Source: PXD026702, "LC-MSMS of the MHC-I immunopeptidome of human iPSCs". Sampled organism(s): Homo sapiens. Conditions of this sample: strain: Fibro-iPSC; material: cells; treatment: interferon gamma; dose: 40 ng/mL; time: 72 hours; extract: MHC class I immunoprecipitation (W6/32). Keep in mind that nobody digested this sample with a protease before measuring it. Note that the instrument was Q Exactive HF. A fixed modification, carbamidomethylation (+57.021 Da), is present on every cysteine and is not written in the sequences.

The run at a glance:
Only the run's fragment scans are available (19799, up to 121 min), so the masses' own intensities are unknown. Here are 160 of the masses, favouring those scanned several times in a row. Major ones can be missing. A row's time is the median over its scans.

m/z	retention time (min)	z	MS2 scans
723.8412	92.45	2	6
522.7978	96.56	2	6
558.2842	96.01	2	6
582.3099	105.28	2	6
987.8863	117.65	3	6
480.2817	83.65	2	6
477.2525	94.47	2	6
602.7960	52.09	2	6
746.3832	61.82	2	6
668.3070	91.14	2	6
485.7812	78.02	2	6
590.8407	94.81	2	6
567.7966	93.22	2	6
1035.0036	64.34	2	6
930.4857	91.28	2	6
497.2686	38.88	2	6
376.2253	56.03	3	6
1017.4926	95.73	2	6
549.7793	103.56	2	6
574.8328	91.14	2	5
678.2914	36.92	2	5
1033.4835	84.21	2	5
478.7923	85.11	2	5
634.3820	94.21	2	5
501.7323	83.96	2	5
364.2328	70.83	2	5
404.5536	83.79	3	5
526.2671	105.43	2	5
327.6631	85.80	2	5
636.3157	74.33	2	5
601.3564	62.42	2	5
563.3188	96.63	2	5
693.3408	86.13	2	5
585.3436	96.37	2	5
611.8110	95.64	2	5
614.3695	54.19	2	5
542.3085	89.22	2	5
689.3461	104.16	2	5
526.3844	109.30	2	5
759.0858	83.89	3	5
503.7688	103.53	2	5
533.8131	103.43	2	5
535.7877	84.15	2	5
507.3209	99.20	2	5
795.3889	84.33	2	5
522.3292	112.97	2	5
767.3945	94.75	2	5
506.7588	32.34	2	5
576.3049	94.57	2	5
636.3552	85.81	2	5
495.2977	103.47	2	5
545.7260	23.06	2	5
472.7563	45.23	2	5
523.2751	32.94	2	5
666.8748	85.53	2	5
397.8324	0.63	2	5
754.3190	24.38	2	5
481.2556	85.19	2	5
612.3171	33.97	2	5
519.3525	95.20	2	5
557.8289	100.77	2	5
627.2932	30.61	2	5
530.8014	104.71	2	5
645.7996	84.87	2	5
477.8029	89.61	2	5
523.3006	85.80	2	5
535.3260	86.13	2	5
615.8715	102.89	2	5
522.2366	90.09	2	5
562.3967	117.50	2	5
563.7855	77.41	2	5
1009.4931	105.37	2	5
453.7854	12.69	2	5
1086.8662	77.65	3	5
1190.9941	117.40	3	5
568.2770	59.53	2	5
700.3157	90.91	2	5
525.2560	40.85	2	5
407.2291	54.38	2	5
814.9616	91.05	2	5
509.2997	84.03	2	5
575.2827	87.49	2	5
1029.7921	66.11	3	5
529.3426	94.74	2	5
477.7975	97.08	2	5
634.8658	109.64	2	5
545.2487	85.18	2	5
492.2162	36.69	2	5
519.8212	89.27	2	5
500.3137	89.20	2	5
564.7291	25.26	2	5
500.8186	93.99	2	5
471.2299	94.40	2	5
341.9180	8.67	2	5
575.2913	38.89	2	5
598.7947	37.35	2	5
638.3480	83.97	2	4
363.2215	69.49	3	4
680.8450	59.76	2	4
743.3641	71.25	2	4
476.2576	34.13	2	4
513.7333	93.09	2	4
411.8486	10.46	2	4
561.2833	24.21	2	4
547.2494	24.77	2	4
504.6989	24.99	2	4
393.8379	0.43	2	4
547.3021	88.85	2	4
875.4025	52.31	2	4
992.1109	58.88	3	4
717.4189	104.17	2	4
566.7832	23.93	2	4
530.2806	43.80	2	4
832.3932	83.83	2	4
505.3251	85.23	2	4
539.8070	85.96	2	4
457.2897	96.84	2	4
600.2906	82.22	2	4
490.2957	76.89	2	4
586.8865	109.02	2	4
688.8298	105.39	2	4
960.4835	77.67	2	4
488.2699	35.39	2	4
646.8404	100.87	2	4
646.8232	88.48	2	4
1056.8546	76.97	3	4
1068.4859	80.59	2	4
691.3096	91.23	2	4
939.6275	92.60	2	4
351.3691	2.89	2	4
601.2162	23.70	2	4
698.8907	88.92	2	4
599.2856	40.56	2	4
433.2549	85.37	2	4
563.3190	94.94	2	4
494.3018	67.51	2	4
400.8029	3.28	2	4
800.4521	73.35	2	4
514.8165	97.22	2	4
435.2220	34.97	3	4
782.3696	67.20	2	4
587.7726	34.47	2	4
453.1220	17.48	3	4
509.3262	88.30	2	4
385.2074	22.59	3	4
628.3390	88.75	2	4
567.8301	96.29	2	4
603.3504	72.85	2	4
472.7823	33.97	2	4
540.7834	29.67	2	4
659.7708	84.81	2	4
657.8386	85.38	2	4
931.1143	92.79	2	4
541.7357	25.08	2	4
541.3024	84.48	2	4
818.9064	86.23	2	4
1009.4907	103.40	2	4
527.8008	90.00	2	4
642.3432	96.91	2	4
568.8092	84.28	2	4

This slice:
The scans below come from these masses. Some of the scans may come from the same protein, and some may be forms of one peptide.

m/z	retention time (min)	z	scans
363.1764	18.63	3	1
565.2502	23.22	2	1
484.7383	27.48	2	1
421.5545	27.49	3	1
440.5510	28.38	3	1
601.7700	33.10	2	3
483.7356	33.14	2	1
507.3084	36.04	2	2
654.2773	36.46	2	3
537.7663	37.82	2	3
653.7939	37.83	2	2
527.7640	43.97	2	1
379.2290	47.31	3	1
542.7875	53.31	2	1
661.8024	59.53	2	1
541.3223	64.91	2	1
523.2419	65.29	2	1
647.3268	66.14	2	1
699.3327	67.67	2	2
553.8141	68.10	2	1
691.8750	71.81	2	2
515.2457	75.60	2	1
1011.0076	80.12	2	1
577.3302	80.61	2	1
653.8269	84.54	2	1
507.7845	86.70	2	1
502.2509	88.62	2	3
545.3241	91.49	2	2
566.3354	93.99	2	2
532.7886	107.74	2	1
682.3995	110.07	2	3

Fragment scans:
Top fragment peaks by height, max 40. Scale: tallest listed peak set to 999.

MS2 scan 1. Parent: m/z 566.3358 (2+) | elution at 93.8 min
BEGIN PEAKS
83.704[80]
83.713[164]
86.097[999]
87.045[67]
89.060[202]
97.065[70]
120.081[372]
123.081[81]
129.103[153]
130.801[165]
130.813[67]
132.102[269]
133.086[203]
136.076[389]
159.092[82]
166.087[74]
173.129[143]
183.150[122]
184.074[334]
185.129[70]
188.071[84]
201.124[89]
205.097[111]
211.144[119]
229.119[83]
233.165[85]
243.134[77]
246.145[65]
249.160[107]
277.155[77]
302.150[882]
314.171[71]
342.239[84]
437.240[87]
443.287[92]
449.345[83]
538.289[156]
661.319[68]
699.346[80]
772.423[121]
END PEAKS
Candidate peptides:
  YLAELVTPIL: 90%
Protein: Eukaryotic translation initiation factor 4 gamma 1 (EIF4G1, Q04637)
Peak identities: immonium L/I at 86.097 | immonium Y at 136.076 | y1 at 132.102 | b7-H2O at 772.423 | a2 at 249.160 | y4 at 443.287 | y3 at 342.239 | b2 at 277.155 | internal LAE at 314.171

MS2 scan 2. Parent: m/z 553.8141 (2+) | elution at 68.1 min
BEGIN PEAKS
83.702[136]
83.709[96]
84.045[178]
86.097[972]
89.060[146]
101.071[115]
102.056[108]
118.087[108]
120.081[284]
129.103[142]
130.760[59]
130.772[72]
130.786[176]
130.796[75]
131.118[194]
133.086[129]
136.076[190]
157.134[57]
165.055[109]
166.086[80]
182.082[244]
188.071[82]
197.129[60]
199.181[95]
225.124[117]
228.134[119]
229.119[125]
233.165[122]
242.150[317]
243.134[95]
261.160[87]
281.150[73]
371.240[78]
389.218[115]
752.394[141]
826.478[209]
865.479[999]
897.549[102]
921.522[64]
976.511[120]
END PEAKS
Candidate peptides:
  LQLDRISVY: 99%
Protein: Tubulin beta chain (TUBB, P07437)
Peak identities: y7 at 865.479 | immonium L/I at 86.097 | b2 at 242.150 | y1 at 182.082 | b7 at 826.478 | immonium Y at 136.076 | immonium Q-NH3 at 84.045 | y6 at 752.394 | internal LD at 229.119 | y8-NH3 at 976.511 | b2-NH3 at 225.124 | immonium Q at 101.071 | y2 at 281.150

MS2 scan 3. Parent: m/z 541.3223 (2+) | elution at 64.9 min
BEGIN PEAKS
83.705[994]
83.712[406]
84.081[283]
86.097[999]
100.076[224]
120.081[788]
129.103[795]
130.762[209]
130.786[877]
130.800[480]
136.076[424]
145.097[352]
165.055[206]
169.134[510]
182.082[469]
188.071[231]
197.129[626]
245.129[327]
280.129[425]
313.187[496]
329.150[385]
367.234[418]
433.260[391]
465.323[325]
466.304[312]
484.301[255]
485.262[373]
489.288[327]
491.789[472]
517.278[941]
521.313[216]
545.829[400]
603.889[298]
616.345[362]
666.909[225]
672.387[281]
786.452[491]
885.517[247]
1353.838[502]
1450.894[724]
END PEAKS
Candidate peptides:
  VPVAVVPSKW: 99%
Protein: Guided entry of tail-anchored proteins factor 1 (GET1, O00258)
Peak identities: y4 at 517.278 | b2 at 197.129 | a2 at 169.134 | internal PSK at 313.187 | y7 at 786.452 | y9²⁺ at 491.789 | b4 at 367.234 | y5 at 616.345 | b5 at 466.304 | immonium K-NH3 at 84.081 | y8 at 885.517

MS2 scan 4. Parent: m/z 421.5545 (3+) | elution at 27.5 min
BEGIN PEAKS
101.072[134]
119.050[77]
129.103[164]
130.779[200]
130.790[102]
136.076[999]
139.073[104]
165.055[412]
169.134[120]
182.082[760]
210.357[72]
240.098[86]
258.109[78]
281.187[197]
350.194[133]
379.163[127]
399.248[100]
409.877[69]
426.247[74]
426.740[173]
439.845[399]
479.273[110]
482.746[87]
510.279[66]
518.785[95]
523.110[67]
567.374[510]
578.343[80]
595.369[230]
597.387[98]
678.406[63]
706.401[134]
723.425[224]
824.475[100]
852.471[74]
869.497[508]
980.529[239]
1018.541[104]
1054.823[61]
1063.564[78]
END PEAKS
Candidate peptides:
  RKNPVQEQTY: 99%
Protein: Activating signal cointegrator 1 complex subunit 1 (ASCC1, Q8N9N2)
Peak identities: immonium Y at 136.076 | y1 at 182.082 | a5 at 567.374 | b8 at 980.529 | b5 at 595.369 | b6 at 723.425 | b7²⁺ at 426.740 | immonium Q at 101.072 | b6-NH3 at 706.401 | b4-NH3 at 479.273 | b3 at 399.248 | a7 at 824.475 | internal QE-H2O at 240.098 | b5-NH3 at 578.343 | internal QE at 258.109 | b9-H2O at 1063.564 | b7 at 852.471

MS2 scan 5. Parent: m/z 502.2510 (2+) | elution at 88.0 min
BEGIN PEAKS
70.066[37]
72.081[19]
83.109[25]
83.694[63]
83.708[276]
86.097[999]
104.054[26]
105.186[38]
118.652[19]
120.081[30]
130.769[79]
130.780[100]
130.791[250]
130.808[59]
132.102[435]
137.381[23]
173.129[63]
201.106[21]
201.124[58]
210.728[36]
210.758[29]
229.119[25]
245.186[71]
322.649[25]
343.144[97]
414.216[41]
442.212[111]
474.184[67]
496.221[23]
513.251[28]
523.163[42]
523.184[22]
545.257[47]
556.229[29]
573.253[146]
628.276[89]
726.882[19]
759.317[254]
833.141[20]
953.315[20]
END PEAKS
Candidate peptides:
  MPMNVADLI: 99%
Protein: Eukaryotic initiation factor 4A-II (EIF4A2, Q14240) (or a close relative)
Peak identities: immonium L/I at 86.097 | y1 at 132.102 | b7 at 759.317 | b5 at 573.253 | internal PMNV at 442.212 | internal PMN at 343.144 | internal PMNVAD at 628.276 | y2 at 245.186 | b4 at 474.184 | internal DL-CO at 201.124 | a5 at 545.257 | immonium P at 70.066 | b5-NH3 at 556.229 | internal PMNVA at 513.251 | immonium M at 104.054 | internal DL at 229.119 | a2 at 201.106 | immonium V at 72.081

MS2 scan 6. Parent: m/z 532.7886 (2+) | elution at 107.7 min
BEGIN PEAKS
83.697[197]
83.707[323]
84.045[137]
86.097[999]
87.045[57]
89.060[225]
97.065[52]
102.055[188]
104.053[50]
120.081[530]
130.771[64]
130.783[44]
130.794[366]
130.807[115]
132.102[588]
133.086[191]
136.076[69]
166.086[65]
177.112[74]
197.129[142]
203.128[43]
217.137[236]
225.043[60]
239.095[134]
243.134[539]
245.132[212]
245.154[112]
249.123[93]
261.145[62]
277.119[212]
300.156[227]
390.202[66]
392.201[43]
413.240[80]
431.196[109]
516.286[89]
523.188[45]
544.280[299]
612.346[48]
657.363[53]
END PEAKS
Candidate peptides:
  MLIGEIFEL: 99%
Protein: Sorting nexin-25 (SNX25, Q9H3E2) (or a close relative)
Peak identities: immonium L/I at 86.097 | y1 at 132.102 | y2-H2O at 243.134 | immonium F at 120.081 | b5 at 544.280 | a2 at 217.137 | internal IGE at 300.156 | b2 at 245.132 | internal FE at 277.119 | immonium E at 102.055 | immonium E-H2O at 84.045 | internal FE-CO at 249.123 | a5 at 516.286 | internal LIGE at 413.240 | y3-H2O at 390.202 | y2 at 261.145 | b6 at 657.363 | immonium M at 104.053

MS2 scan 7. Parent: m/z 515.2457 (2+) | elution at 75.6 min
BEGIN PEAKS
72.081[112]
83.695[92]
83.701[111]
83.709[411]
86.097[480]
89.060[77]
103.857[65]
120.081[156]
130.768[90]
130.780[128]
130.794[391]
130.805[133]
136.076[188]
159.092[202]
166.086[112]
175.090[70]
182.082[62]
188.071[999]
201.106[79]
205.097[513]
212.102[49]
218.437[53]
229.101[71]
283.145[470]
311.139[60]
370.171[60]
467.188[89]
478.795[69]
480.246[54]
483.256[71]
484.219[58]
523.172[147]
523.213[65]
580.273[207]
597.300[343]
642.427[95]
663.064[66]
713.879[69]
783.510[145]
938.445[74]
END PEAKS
Candidate peptides:
  NPTGNLPMW: 99%
Protein: Homeobox protein NANOG (NANOG, Q9H9S0) (or a close relative)
Peak identities: y1 at 205.097 | immonium L/I at 86.097 | b6 at 597.300 | b6-NH3 at 580.273 | immonium W at 159.092 | b5-NH3 at 467.188 | internal PTGNL at 483.256 | b4 at 370.171 | b5 at 484.219 | b2 at 212.102

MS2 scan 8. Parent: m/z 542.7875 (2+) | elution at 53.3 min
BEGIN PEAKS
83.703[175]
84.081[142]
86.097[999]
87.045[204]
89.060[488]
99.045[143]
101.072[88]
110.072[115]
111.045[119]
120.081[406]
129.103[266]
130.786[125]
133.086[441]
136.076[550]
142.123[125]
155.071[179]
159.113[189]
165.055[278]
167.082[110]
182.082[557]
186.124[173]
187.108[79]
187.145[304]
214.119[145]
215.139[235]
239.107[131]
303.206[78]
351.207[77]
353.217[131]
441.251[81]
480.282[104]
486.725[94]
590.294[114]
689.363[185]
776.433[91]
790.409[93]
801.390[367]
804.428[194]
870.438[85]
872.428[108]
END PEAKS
Candidate peptides:
  LTDFQKAVY: 99%
Protein: DNA excision repair protein ERCC-6-like 2 (ERCC6L2, Q5T890)
Peak identities: immonium L/I at 86.097 | y1 at 182.082 | immonium Y at 136.076 | immonium F at 120.081 | a2 at 187.145 | b2 at 215.139 | b7 at 804.428 | immonium K-NH3 at 84.081 | y4 at 480.282 | a7 at 776.433 | immonium Q at 101.072 | y7 at 870.438

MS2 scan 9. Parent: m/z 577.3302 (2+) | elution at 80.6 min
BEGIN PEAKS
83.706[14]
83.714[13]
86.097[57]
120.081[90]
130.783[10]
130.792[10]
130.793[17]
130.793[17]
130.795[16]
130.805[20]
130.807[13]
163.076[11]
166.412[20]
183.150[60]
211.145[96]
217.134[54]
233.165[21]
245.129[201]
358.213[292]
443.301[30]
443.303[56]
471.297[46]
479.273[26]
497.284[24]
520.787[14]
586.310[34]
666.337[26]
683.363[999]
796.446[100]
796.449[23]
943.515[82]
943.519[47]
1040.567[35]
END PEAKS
Candidate peptides:
  LPFIPPQRW: 99%
Protein: B-cell receptor-associated protein 29 (BCAP29, Q9UHQ4)
Peak identities: y5 at 683.363 | b3 at 358.213 | internal PF at 245.129 | y6 at 796.446 | b2 at 211.145 | immonium F at 120.081 | y7 at 943.515 | a2 at 183.150 | immonium L/I at 86.097 | internal PF-CO at 217.134 | b4 at 471.297 | y8 at 1040.567 | y4 at 586.310 | a4 at 443.301 | internal PPQR at 479.273 | y5-NH3 at 666.337 | y8²⁺ at 520.787

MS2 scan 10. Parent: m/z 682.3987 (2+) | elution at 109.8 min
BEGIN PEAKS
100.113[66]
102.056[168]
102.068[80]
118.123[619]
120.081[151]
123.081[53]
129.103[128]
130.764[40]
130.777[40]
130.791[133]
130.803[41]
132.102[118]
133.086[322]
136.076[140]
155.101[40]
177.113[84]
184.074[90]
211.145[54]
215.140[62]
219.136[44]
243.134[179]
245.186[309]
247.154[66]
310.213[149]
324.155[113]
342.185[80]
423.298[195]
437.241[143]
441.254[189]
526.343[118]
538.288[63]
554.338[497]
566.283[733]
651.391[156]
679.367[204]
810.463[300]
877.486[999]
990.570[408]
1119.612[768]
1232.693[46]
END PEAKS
Candidate peptides:
  MPLVLPPELELL: 99%
Protein: Meiotic recombination protein REC8 homolog (REC8, O95072)
Peak identities: b8 at 877.486 | b10 at 1119.612 | internal PPELE at 566.283 | b5 at 554.338 | b9 at 990.570 | y2 at 245.186 | y7 at 810.463 | internal PPELEL at 679.367 | internal PLVL at 423.298 | b4 at 441.254 | internal EL at 243.134 | immonium E at 102.056 | b6 at 651.391 | internal PLV at 310.213 | internal LPPE at 437.241 | a5 at 526.343 | y1 at 132.102 | internal PPE at 324.155 | b3 at 342.185 | internal EL-CO at 215.140 | internal PL at 211.145 | b11 at 1232.693

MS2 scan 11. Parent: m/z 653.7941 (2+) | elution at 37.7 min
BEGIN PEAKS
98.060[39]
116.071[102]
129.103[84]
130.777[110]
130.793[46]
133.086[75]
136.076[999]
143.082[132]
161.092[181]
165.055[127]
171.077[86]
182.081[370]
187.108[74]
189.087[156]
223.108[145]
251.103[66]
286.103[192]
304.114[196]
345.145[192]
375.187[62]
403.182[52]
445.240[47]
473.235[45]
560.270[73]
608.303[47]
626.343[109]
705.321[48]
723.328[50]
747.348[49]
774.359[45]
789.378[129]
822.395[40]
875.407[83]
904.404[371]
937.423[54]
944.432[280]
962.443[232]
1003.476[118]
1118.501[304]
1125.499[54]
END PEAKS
Candidate peptides:
  STDVDKTGASYY: 99%
Protein: Eukaryotic translation initiation factor 2A (EIF2A, Q9BY44)
Peak identities: immonium Y at 136.076 | y8 at 904.404 | y1 at 182.081 | y10 at 1118.501 | b10-H2O at 944.432 | b10 at 962.443 | b3 at 304.114 | y2 at 345.145 | b3-H2O at 286.103 | a2 at 161.092 | b2 at 189.087 | internal SY-CO at 223.108 | y7 at 789.378 | y9 at 1003.476 | b2-H2O at 171.077 | b9 at 875.407 | internal SY at 251.103 | a4 at 375.187 | b11 at 1125.499 | b4 at 403.182 | b7 at 747.348

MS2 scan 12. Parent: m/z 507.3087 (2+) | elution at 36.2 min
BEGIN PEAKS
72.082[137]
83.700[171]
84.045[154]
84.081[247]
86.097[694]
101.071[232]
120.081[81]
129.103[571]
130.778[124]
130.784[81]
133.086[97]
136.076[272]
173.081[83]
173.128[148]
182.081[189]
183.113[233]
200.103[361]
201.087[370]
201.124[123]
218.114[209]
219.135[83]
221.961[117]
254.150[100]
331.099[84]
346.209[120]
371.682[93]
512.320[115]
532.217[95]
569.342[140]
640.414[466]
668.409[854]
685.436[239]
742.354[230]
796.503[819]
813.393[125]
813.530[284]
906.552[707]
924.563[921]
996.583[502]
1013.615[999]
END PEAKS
Candidate peptides:
  RLLEGVKQA: 99%
Protein: Large ribosomal subunit protein mL37 (MRPL37, Q9BZE1)
Peak identities: parent at 1013.615 | b8 at 924.563 | b6 at 668.409 | b7 at 796.503 | b8-H2O at 906.552 | immonium L/I at 86.097 | a6 at 640.414 | y2-NH3 at 201.087 | y2-H2O at 200.103 | immonium K-NH3 at 84.081 | immonium Q at 101.071 | y2 at 218.114 | immonium E-H2O at 84.045 | b5 at 569.342 | immonium V at 72.082 | y3 at 346.209 | b4 at 512.320

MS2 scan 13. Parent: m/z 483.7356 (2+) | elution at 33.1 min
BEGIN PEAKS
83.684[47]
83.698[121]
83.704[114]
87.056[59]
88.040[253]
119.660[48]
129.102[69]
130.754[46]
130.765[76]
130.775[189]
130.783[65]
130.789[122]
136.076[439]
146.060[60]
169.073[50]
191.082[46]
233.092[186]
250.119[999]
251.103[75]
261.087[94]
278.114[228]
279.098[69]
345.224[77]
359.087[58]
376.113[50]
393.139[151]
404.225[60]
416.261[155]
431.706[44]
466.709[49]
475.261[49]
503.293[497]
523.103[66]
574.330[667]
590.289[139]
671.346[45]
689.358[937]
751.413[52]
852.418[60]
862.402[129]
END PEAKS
Candidate peptides:
  NYDASAARV: 99%
Protein: Gamma-aminobutyric acid receptor subunit beta-2 (GABRB2, P47870) (or a close relative)
Peak identities: a2 at 250.119 | y7 at 689.358 | y6 at 574.330 | y5 at 503.293 | immonium Y at 136.076 | immonium D at 88.040 | b2 at 278.114 | y4 at 416.261 | b3 at 393.139 | b2-NH3 at 261.087 | y3 at 345.224 | internal YD-CO at 251.103 | internal YD at 279.098 | y8 at 852.418 | a1 at 87.056 | b3-NH3 at 376.113 | y7-H2O at 671.346

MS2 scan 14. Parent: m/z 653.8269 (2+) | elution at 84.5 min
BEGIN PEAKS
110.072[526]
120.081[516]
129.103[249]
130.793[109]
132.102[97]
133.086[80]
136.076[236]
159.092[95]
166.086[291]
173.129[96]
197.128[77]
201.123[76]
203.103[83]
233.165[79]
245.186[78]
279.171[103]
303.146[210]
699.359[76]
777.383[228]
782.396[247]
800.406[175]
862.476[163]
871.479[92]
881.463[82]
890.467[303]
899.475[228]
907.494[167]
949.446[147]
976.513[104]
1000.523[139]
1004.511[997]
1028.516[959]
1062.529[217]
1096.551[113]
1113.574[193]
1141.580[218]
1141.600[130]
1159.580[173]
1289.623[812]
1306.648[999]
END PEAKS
Candidate peptides:
  RFWTWINHF: 99%
Protein: Phospholipid-transporting ATPase IG (ATP11C, Q8NB49)
Peak identities: parent at 1306.648 | b7 at 1004.511 | immonium H at 110.072 | immonium F at 120.081 | b6 at 890.467 | y1 at 166.086 | b5 at 777.383 | b8 at 1141.580 | y2 at 303.146 | a8 at 1113.574 | a6 at 862.476 | a7 at 976.513 | immonium W at 159.092

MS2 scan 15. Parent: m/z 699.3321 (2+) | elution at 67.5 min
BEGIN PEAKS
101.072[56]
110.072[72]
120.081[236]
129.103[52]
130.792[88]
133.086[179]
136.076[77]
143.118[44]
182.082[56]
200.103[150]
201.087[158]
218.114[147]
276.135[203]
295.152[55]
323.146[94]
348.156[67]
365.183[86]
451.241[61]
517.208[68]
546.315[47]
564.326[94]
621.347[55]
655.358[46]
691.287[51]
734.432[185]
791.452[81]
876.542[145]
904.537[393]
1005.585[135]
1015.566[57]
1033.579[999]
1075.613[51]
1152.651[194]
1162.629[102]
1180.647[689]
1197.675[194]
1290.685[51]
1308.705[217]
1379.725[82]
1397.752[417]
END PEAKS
Candidate peptides:
  ASEDATIKVWDY: 60%
Protein: Platelet-activating factor acetylhydrolase IB subunit beta (PAFAH1B1, P43034), if the peptide is right
Peak identities: immonium Y at 136.076 | y1 at 182.082

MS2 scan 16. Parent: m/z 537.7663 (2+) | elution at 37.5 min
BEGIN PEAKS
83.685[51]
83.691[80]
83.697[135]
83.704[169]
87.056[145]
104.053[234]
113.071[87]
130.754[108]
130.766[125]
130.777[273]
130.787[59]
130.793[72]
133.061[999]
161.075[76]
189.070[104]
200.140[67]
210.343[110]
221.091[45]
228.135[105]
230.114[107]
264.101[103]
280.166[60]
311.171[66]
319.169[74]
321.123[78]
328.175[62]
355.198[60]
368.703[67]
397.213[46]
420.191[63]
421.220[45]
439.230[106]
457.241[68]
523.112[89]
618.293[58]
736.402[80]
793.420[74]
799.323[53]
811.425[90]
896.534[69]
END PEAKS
Candidate peptides:
  QVTQPTVGMN: 99%
Protein: Small ribosomal subunit protein eS17 (RPS17, P08708)
Peak identities: y1 at 133.061 | immonium M at 104.053 | immonium N at 87.056 | internal TQ at 230.114 | b4-H2O at 439.230 | b2 at 228.135 | internal GM at 189.070 | y2 at 264.101 | b8 at 811.425 | b7-H2O at 736.402 | y3 at 321.123 | internal GM-CO at 161.075 | b8-H2O at 793.420 | b4 at 457.241 | a2 at 200.140 | b3-H2O at 311.171 | y4 at 420.191 | internal PTVG at 355.198 | y6 at 618.293

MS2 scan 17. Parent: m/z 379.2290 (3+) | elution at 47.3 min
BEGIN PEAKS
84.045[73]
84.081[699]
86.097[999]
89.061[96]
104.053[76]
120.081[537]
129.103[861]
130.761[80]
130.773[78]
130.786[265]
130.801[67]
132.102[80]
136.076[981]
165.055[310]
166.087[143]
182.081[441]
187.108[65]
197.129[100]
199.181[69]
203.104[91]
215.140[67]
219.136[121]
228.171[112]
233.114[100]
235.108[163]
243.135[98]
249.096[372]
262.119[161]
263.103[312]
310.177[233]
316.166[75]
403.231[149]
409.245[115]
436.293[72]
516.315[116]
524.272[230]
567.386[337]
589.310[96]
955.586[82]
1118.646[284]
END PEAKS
Candidate peptides:
  KKIELDVKY: 99%
Protein: BAR/IMD domain-containing adapter protein 2-like 1 (BAIAP2L1, Q9UHR4)
Peak identities: immonium L/I at 86.097 | immonium Y at 136.076 | b2²⁺ at 129.103 | immonium K-NH3 at 84.081 | y1 at 182.081 | y2 at 310.177 | y4 at 524.272 | y3 at 409.245 | internal VK at 228.171 | internal IE at 243.135 | immonium E-H2O at 84.045 | internal IE-CO at 215.140

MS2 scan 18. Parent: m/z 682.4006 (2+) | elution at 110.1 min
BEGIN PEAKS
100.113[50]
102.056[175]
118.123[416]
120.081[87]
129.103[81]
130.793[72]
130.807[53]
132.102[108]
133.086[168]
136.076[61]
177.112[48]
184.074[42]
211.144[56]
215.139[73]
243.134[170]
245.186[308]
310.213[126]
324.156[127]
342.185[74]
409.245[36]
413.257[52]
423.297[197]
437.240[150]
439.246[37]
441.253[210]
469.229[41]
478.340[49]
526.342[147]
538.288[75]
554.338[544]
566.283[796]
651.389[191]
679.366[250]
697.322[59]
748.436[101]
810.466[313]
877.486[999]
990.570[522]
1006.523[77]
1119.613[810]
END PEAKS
The same precursor as scan 10 and at about the same time. Shared peaks include that scan's b5, b6, b8, b9, b10, y1, y2 and y7.
Candidate peptides:
  MPLVLPPELELL: 99%
Protein: Meiotic recombination protein REC8 homolog (REC8, O95072)
Peak identities: b8 at 877.486 | b10 at 1119.613 | internal PPELE at 566.283 | b5 at 554.338 | b9 at 990.570 | y7 at 810.466 | y2 at 245.186 | internal PPELEL at 679.366 | b4 at 441.253 | internal PLVL at 423.297 | b6 at 651.389 | immonium E at 102.056 | internal EL at 243.134 | internal LPPE at 437.240 | a5 at 526.342 | internal PPE at 324.156 | internal PLV at 310.213 | y1 at 132.102 | b3 at 342.185 | internal EL-CO at 215.139 | internal PL at 211.144 | a4 at 413.257 | internal PELE at 469.229

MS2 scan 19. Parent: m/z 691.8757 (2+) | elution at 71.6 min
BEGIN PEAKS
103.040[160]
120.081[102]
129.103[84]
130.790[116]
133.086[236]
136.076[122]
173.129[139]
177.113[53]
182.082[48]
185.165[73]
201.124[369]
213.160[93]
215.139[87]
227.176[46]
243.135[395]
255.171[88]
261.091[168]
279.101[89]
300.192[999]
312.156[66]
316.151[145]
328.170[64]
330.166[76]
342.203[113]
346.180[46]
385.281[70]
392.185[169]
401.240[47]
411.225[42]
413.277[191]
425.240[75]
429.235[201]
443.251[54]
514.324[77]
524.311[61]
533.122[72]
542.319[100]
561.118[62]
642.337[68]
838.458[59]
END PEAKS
Candidate peptides: no peptide assigned

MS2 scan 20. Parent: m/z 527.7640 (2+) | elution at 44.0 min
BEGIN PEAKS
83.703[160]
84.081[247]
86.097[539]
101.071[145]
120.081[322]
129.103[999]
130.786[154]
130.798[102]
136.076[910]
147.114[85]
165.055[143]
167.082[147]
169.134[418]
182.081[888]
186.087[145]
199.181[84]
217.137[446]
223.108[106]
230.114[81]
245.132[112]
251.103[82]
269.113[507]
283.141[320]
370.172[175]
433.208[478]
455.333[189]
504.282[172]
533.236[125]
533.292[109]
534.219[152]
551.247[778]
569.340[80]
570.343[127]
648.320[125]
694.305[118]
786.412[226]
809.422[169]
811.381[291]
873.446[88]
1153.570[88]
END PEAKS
Candidate peptides:
  VKFEPGQSY: 90%
Protein: Collagen alpha-1(VI) chain (COL6A1, P12109)
Peak identities: immonium Y at 136.076 | y1 at 182.081 | y5 at 551.247 | y2 at 269.113 | immonium F at 120.081 | internal PGQ at 283.141 | immonium K-NH3 at 84.081 | b7 at 786.412 | internal PGQS at 370.172 | b4 at 504.282 | y5-NH3 at 534.219 | immonium Q at 101.071 | y5-H2O at 533.236 | b8 at 873.446 | y2-H2O at 251.103

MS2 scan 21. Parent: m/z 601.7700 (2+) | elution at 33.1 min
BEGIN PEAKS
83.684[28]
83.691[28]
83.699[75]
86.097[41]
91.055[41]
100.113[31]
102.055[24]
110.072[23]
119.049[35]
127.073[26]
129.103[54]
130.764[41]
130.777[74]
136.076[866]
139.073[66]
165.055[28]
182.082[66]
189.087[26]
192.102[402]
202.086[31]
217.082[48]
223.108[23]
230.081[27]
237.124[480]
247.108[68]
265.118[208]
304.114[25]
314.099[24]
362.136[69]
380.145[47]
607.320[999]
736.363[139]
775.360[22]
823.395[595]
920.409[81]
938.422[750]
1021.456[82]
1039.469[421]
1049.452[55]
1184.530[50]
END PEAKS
Candidate peptides:
  YTDSEPRATY: 99%
Protein: Spermatogenesis-associated protein 2 (SPATA2, Q9UM82)
Peak identities: y5 at 607.320 | immonium Y at 136.076 | y8 at 938.422 | y7 at 823.395 | a2 at 237.124 | y9 at 1039.469 | b2 at 265.118 | y6 at 736.363 | b9 at 1021.456 | b8 at 920.409 | b3-H2O at 362.136 | b2-H2O at 247.108 | y1 at 182.082 | internal TD at 217.082 | b3 at 380.145 | internal TD-CO at 189.087 | internal TDS at 304.114 | immonium E at 102.055

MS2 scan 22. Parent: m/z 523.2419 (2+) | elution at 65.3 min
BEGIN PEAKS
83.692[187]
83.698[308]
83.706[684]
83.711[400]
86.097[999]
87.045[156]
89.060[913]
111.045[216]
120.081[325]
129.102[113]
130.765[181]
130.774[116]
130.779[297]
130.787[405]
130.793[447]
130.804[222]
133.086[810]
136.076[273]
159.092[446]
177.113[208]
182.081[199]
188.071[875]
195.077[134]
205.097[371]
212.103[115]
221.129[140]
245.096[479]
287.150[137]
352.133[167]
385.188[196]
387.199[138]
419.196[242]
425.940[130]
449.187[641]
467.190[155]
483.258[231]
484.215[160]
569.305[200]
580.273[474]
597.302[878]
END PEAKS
Relative to scan 7, the neutral mass is about 15.99 Da heavier. Shared peaks include scan 7's b2, b5, b6 and y1.
Candidate peptides:
  NPTGNLPM[+15.9949]W: 99%
Protein: Homeobox protein NANOG (NANOG, Q9H9S0) (or a close relative)
Peak identities: immonium L/I at 86.097 | b6 at 597.302 | y3 at 449.187 | b6-NH3 at 580.273 | immonium W at 159.092 | y1 at 205.097 | internal PTGNL at 483.258 | a6 at 569.305 | y3-CH4SO at 385.188 | y2 at 352.133 | b5 at 484.215 | b5-NH3 at 467.190 | b2-NH3 at 195.077 | b2 at 212.103

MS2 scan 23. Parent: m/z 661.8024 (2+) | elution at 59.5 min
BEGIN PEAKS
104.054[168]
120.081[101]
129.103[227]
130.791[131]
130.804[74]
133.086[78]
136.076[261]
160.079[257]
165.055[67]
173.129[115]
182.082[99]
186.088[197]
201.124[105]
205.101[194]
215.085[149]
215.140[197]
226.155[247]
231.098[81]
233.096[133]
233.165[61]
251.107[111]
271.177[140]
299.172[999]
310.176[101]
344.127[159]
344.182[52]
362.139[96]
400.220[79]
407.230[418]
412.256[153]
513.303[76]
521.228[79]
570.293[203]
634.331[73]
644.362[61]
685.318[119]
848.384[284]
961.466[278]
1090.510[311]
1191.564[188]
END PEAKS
Candidate peptides:
  MTELYDYPKY: 99%
Protein: Prolyl endopeptidase (PREP, P48147)
Peak identities: y3 at 407.230 | y8 at 1090.510 | y6 at 848.384 | y7 at 961.466 | immonium Y at 136.076 | internal PK at 226.155 | y4 at 570.293 | a2 at 205.101 | y9 at 1191.564 | immonium M at 104.054 | b3-H2O at 344.127 | b2-H2O at 215.085 | b2 at 233.096 | y5 at 685.318 | y2 at 310.176 | y1 at 182.082 | b3 at 362.139 | internal TE at 231.098 | internal ELYD at 521.228 | internal TEL at 344.182

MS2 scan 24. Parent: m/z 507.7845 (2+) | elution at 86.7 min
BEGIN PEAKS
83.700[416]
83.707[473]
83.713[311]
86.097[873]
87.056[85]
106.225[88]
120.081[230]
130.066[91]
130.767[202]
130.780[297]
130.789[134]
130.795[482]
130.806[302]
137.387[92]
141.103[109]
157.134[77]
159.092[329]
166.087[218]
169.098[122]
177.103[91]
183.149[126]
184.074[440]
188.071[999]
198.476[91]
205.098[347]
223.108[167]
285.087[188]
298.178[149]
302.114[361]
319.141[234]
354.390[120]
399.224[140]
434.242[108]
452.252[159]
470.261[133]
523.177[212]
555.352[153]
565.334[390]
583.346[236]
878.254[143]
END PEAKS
Candidate peptides:
  APLSTIINW: 99%
Protein: Chromodomain-helicase-DNA-binding protein 4 (CHD4, Q14839) (or a close relative)
Peak identities: immonium L/I at 86.097 | b6-H2O at 565.334 | y2-NH3 at 302.114 | y1 at 205.098 | immonium W at 159.092 | b6 at 583.346 | y2 at 319.141 | b5-H2O at 452.252 | a6 at 555.352 | internal PLS at 298.178 | internal PLST at 399.224 | b5 at 470.261 | b2 at 169.098 | a2 at 141.103 | immonium N at 87.056

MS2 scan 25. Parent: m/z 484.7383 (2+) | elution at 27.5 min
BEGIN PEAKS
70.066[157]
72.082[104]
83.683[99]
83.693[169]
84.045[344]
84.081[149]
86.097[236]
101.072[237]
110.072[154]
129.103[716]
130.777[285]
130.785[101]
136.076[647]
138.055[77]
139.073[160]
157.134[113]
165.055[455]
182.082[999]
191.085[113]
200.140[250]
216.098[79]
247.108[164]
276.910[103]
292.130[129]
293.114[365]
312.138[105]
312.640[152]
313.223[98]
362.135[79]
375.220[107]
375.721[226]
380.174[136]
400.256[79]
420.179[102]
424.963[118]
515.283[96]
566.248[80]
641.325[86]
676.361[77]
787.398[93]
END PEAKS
Candidate peptides:
  AKISDGSQY: 99%
Protein: Copine-9 (CPNE9, Q8IYJ1)
Peak identities: y1 at 182.082 | immonium Y at 136.076 | y2-NH3 at 293.114 | immonium Q-NH3 at 84.045 | b2 at 200.140 | immonium Q at 101.072 | immonium L/I at 86.097 | immonium K-NH3 at 84.081 | y2-H2O at 292.130 | b3 at 313.223 | b5 at 515.283 | b8 at 787.398 | b7-H2O at 641.325 | b4 at 400.256

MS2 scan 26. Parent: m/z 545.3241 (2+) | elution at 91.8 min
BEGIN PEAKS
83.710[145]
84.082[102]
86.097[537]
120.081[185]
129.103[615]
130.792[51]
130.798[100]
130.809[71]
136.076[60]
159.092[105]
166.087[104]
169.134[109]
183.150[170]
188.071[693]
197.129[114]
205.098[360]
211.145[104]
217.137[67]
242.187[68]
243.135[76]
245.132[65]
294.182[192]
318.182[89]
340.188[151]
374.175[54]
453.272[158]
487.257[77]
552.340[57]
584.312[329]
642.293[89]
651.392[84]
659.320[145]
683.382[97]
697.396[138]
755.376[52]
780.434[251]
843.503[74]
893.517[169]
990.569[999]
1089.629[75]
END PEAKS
Candidate peptides:
  VPLEIMIKF: 99%
Protein: Lupus La protein (SSB, P05455)
Peak identities: y8 at 990.569 | immonium L/I at 86.097 | internal PLEIM at 584.312 | y6 at 780.434 | y2 at 294.182 | immonium F at 120.081 | internal PL-CO at 183.150 | y7 at 893.517 | internal PLEI at 453.272 | internal PLE at 340.188 | internal PLEIMI at 697.396 | b2 at 197.129 | a2 at 169.134 | internal PL at 211.145 | y1 at 166.087 | immonium K-NH3 at 84.082 | b6 at 683.382 | y5 at 651.392 | internal LEIM at 487.257 | internal LE at 243.135 | internal IK at 242.187 | internal IM-CO at 217.137 | internal IM at 245.132 | b5 at 552.340 | internal EIM at 374.175

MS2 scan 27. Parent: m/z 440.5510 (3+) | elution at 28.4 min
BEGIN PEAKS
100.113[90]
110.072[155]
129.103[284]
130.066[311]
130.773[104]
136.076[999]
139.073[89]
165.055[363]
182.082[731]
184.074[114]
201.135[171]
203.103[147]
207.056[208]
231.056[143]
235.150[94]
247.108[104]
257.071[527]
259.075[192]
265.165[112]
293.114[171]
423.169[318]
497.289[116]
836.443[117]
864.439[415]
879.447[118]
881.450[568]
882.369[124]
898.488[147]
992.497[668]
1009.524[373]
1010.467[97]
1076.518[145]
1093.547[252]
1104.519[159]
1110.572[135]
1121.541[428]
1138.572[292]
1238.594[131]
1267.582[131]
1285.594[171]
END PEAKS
Candidate peptides:
  KKAWTEHQEY: 90%
Protein: Phospholipid-transporting ATPase IG (ATP11C, Q8NB49)
Peak identities: immonium Y at 136.076 | y1 at 182.082 | b8-NH3 at 992.497 | b9-NH3 at 1121.541 | b7-NH3 at 864.439 | b8 at 1009.524 | b9 at 1138.572 | b2²⁺ at 129.103 | y2-H2O at 293.114 | immonium H at 110.072 | a9 at 1110.572 | b4-NH3 at 497.289

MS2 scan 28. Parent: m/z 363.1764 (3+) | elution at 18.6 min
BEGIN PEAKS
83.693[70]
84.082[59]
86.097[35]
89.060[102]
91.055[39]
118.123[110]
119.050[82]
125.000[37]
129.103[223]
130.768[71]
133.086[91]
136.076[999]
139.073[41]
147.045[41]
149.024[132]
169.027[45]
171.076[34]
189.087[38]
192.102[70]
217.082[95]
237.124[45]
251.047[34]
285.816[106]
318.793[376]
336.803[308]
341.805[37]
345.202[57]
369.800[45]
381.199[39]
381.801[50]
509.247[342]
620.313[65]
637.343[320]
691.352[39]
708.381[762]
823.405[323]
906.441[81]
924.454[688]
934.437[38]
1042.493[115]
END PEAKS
Candidate peptides:
  YTDAKNRGY: 99%
Protein: Large ribosomal subunit protein uL15m (MRPL15, Q9P015)
Peak identities: immonium Y at 136.076 | y6 at 708.381 | y8 at 924.454 | y4 at 509.247 | y7 at 823.405 | y5 at 637.343 | internal TD at 217.082 | b8 at 906.441 | y5-NH3 at 620.313 | immonium K-NH3 at 84.082 | a2 at 237.124 | y6-NH3 at 691.352 | internal TD-CO at 189.087

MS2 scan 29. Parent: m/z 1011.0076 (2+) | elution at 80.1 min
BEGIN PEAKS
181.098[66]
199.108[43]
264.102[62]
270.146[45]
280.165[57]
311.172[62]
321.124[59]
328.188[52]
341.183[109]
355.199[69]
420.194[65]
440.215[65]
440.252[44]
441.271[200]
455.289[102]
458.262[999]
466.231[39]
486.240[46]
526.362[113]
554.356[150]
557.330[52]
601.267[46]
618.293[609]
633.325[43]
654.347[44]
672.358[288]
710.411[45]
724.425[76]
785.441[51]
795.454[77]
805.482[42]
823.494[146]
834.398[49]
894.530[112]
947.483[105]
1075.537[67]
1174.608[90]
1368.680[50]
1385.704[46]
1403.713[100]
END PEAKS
Against scan 16, this peptide measures about 946.48 Da heavier. The peaks in common include that scan's y2, y3, y4 and y6. Shifted by that mass: that scan's b2 to 1174.608 (b11 here), b4 to 1403.713 (b13 here).
Candidate peptides:
  LDFGSLSNLQVTQPTVGMN: 99%
Protein: Small ribosomal subunit protein eS17 (RPS17, P08708)
Peak identities: y6 at 618.293 | b9 at 947.483 | b13 at 1403.713 | b11 at 1174.608 | internal PTVG at 355.199 | b10 at 1075.537 | y4 at 420.194 | y2 at 264.102 | y3 at 321.124 | b8 at 834.398 | internal PTVGM at 486.240 | b13-H2O at 1385.704 | y6-NH3 at 601.267 | b6 at 633.325

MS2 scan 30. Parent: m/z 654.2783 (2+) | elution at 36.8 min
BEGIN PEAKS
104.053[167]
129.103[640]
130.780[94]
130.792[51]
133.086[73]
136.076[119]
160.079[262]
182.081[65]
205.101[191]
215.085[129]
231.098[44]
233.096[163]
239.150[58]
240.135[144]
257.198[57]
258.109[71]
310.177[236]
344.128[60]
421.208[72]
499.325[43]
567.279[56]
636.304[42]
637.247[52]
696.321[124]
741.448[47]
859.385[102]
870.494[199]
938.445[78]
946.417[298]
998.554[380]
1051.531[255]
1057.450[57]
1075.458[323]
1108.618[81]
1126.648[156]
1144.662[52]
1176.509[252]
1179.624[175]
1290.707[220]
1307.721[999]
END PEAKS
Candidate peptides:
  MTESYEQEKY: 99%
Protein: Protein Spindly (SPDL1, Q96EA4)
Peak identities: y8 at 1075.458 | y7 at 946.417 | y9 at 1176.509 | y2 at 310.177 | a2 at 205.101 | immonium M at 104.053 | b2 at 233.096 | b2-H2O at 215.085 | y5 at 696.321 | immonium Y at 136.076 | y6 at 859.385 | y3-H2O at 421.208 | y1 at 182.081 | b3-H2O at 344.128 | y8-H2O at 1057.450 | y4 at 567.279

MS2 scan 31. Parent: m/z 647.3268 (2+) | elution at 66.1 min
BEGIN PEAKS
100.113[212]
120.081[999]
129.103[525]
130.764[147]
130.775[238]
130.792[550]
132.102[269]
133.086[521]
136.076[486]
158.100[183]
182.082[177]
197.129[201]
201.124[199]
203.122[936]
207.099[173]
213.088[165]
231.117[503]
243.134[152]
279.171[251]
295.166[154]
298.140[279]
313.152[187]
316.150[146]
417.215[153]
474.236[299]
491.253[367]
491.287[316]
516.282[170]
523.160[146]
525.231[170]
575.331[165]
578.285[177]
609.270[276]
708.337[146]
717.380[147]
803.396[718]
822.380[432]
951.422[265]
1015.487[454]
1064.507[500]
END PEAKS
Candidate peptides:
  SKFQPQSPDFL: 98%
Protein: Ubiquitin recognition factor in ER-associated degradation protein 1 (UFD1, Q92890)
Peak identities: immonium F at 120.081 | b9 at 1015.487 | b4-NH3 at 474.236 | y1 at 132.102 | y2 at 279.171 | internal PQS at 313.152 | y5 at 578.285 | internal PQSPD at 525.231

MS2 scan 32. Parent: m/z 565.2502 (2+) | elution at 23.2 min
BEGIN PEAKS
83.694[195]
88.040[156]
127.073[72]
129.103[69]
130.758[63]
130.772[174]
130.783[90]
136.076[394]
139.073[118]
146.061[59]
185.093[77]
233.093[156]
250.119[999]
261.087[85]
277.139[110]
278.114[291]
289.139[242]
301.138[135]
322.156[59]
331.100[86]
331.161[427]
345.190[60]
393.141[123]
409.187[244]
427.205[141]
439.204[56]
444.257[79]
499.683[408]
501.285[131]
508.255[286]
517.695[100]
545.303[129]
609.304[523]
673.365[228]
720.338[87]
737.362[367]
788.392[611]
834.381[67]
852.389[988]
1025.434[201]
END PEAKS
Candidate peptides: not identified

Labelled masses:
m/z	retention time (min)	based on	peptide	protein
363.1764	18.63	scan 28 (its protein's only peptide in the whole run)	YTDAKNRGY	MRPL15 (rests on one peptide)
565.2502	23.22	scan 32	unlabelled	-
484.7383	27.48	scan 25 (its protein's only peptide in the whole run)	AKISDGSQY	CPNE9 (rests on one peptide)
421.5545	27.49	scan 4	RKNPVQEQTY	ASCC1
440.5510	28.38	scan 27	KKAWTEHQEY	ATP11C
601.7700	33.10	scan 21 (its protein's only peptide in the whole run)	YTDSEPRATY	SPATA2 (rests on one peptide)
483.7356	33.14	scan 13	NYDASAARV	GABRB2 (or a close relative)
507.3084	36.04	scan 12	RLLEGVKQA	MRPL37
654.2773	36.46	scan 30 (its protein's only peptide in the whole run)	MTESYEQEKY	SPDL1 (rests on one peptide)
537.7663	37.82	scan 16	QVTQPTVGMN	RPS17
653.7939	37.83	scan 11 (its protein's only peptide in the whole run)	STDVDKTGASYY	EIF2A (rests on one peptide)
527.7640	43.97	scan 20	VKFEPGQSY	COL6A1
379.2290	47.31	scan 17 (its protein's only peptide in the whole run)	KKIELDVKY	BAIAP2L1 (rests on one peptide)
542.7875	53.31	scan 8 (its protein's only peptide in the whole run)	LTDFQKAVY	ERCC6L2 (rests on one peptide)
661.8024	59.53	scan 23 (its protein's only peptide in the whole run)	MTELYDYPKY	PREP (rests on one peptide)
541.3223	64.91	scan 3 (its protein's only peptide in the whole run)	VPVAVVPSKW	GET1 (rests on one peptide)
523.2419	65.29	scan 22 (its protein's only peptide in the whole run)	NPTGNLPM[+15.9949]W	NANOG (or a close relative) (rests on one peptide)
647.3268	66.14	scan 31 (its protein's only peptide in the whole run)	SKFQPQSPDFL	UFD1 (rests on one peptide)
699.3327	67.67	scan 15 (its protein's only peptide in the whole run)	ASEDATIKVWDY (uncertain)	PAFAH1B1, if the peptide is right (rests on one peptide)
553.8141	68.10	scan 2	LQLDRISVY	TUBB
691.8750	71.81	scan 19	unlabelled	-
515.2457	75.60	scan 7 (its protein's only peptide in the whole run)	NPTGNLPMW	NANOG (or a close relative) (rests on one peptide)
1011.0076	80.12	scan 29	LDFGSLSNLQVTQPTVGMN	RPS17
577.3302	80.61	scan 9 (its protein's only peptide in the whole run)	LPFIPPQRW	BCAP29 (rests on one peptide)
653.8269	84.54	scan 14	RFWTWINHF	ATP11C
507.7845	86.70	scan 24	APLSTIINW	CHD4 (or a close relative)
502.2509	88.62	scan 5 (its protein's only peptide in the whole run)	MPMNVADLI	EIF4A2 (or a close relative) (rests on one peptide)
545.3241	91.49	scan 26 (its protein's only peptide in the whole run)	VPLEIMIKF	SSB (rests on one peptide)
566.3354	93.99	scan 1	YLAELVTPIL	EIF4G1
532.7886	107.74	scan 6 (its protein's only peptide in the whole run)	MLIGEIFEL	SNX25 (or a close relative) (rests on one peptide)
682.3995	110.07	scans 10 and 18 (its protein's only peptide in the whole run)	MPLVLPPELELL	REC8 (rests on one peptide)

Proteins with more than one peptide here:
- Scans 14 and 27: 2 peptides of Phospholipid-transporting ATPase IG (ATP11C, Q8NB49). These scans cover residues 741-750 and 1019-1027 of its 1132 residues.
- Scans 16 and 29: 2 peptides of Small ribosomal subunit protein eS17 (RPS17, P08708). These scans cover residues 109-127 of its 135 residues.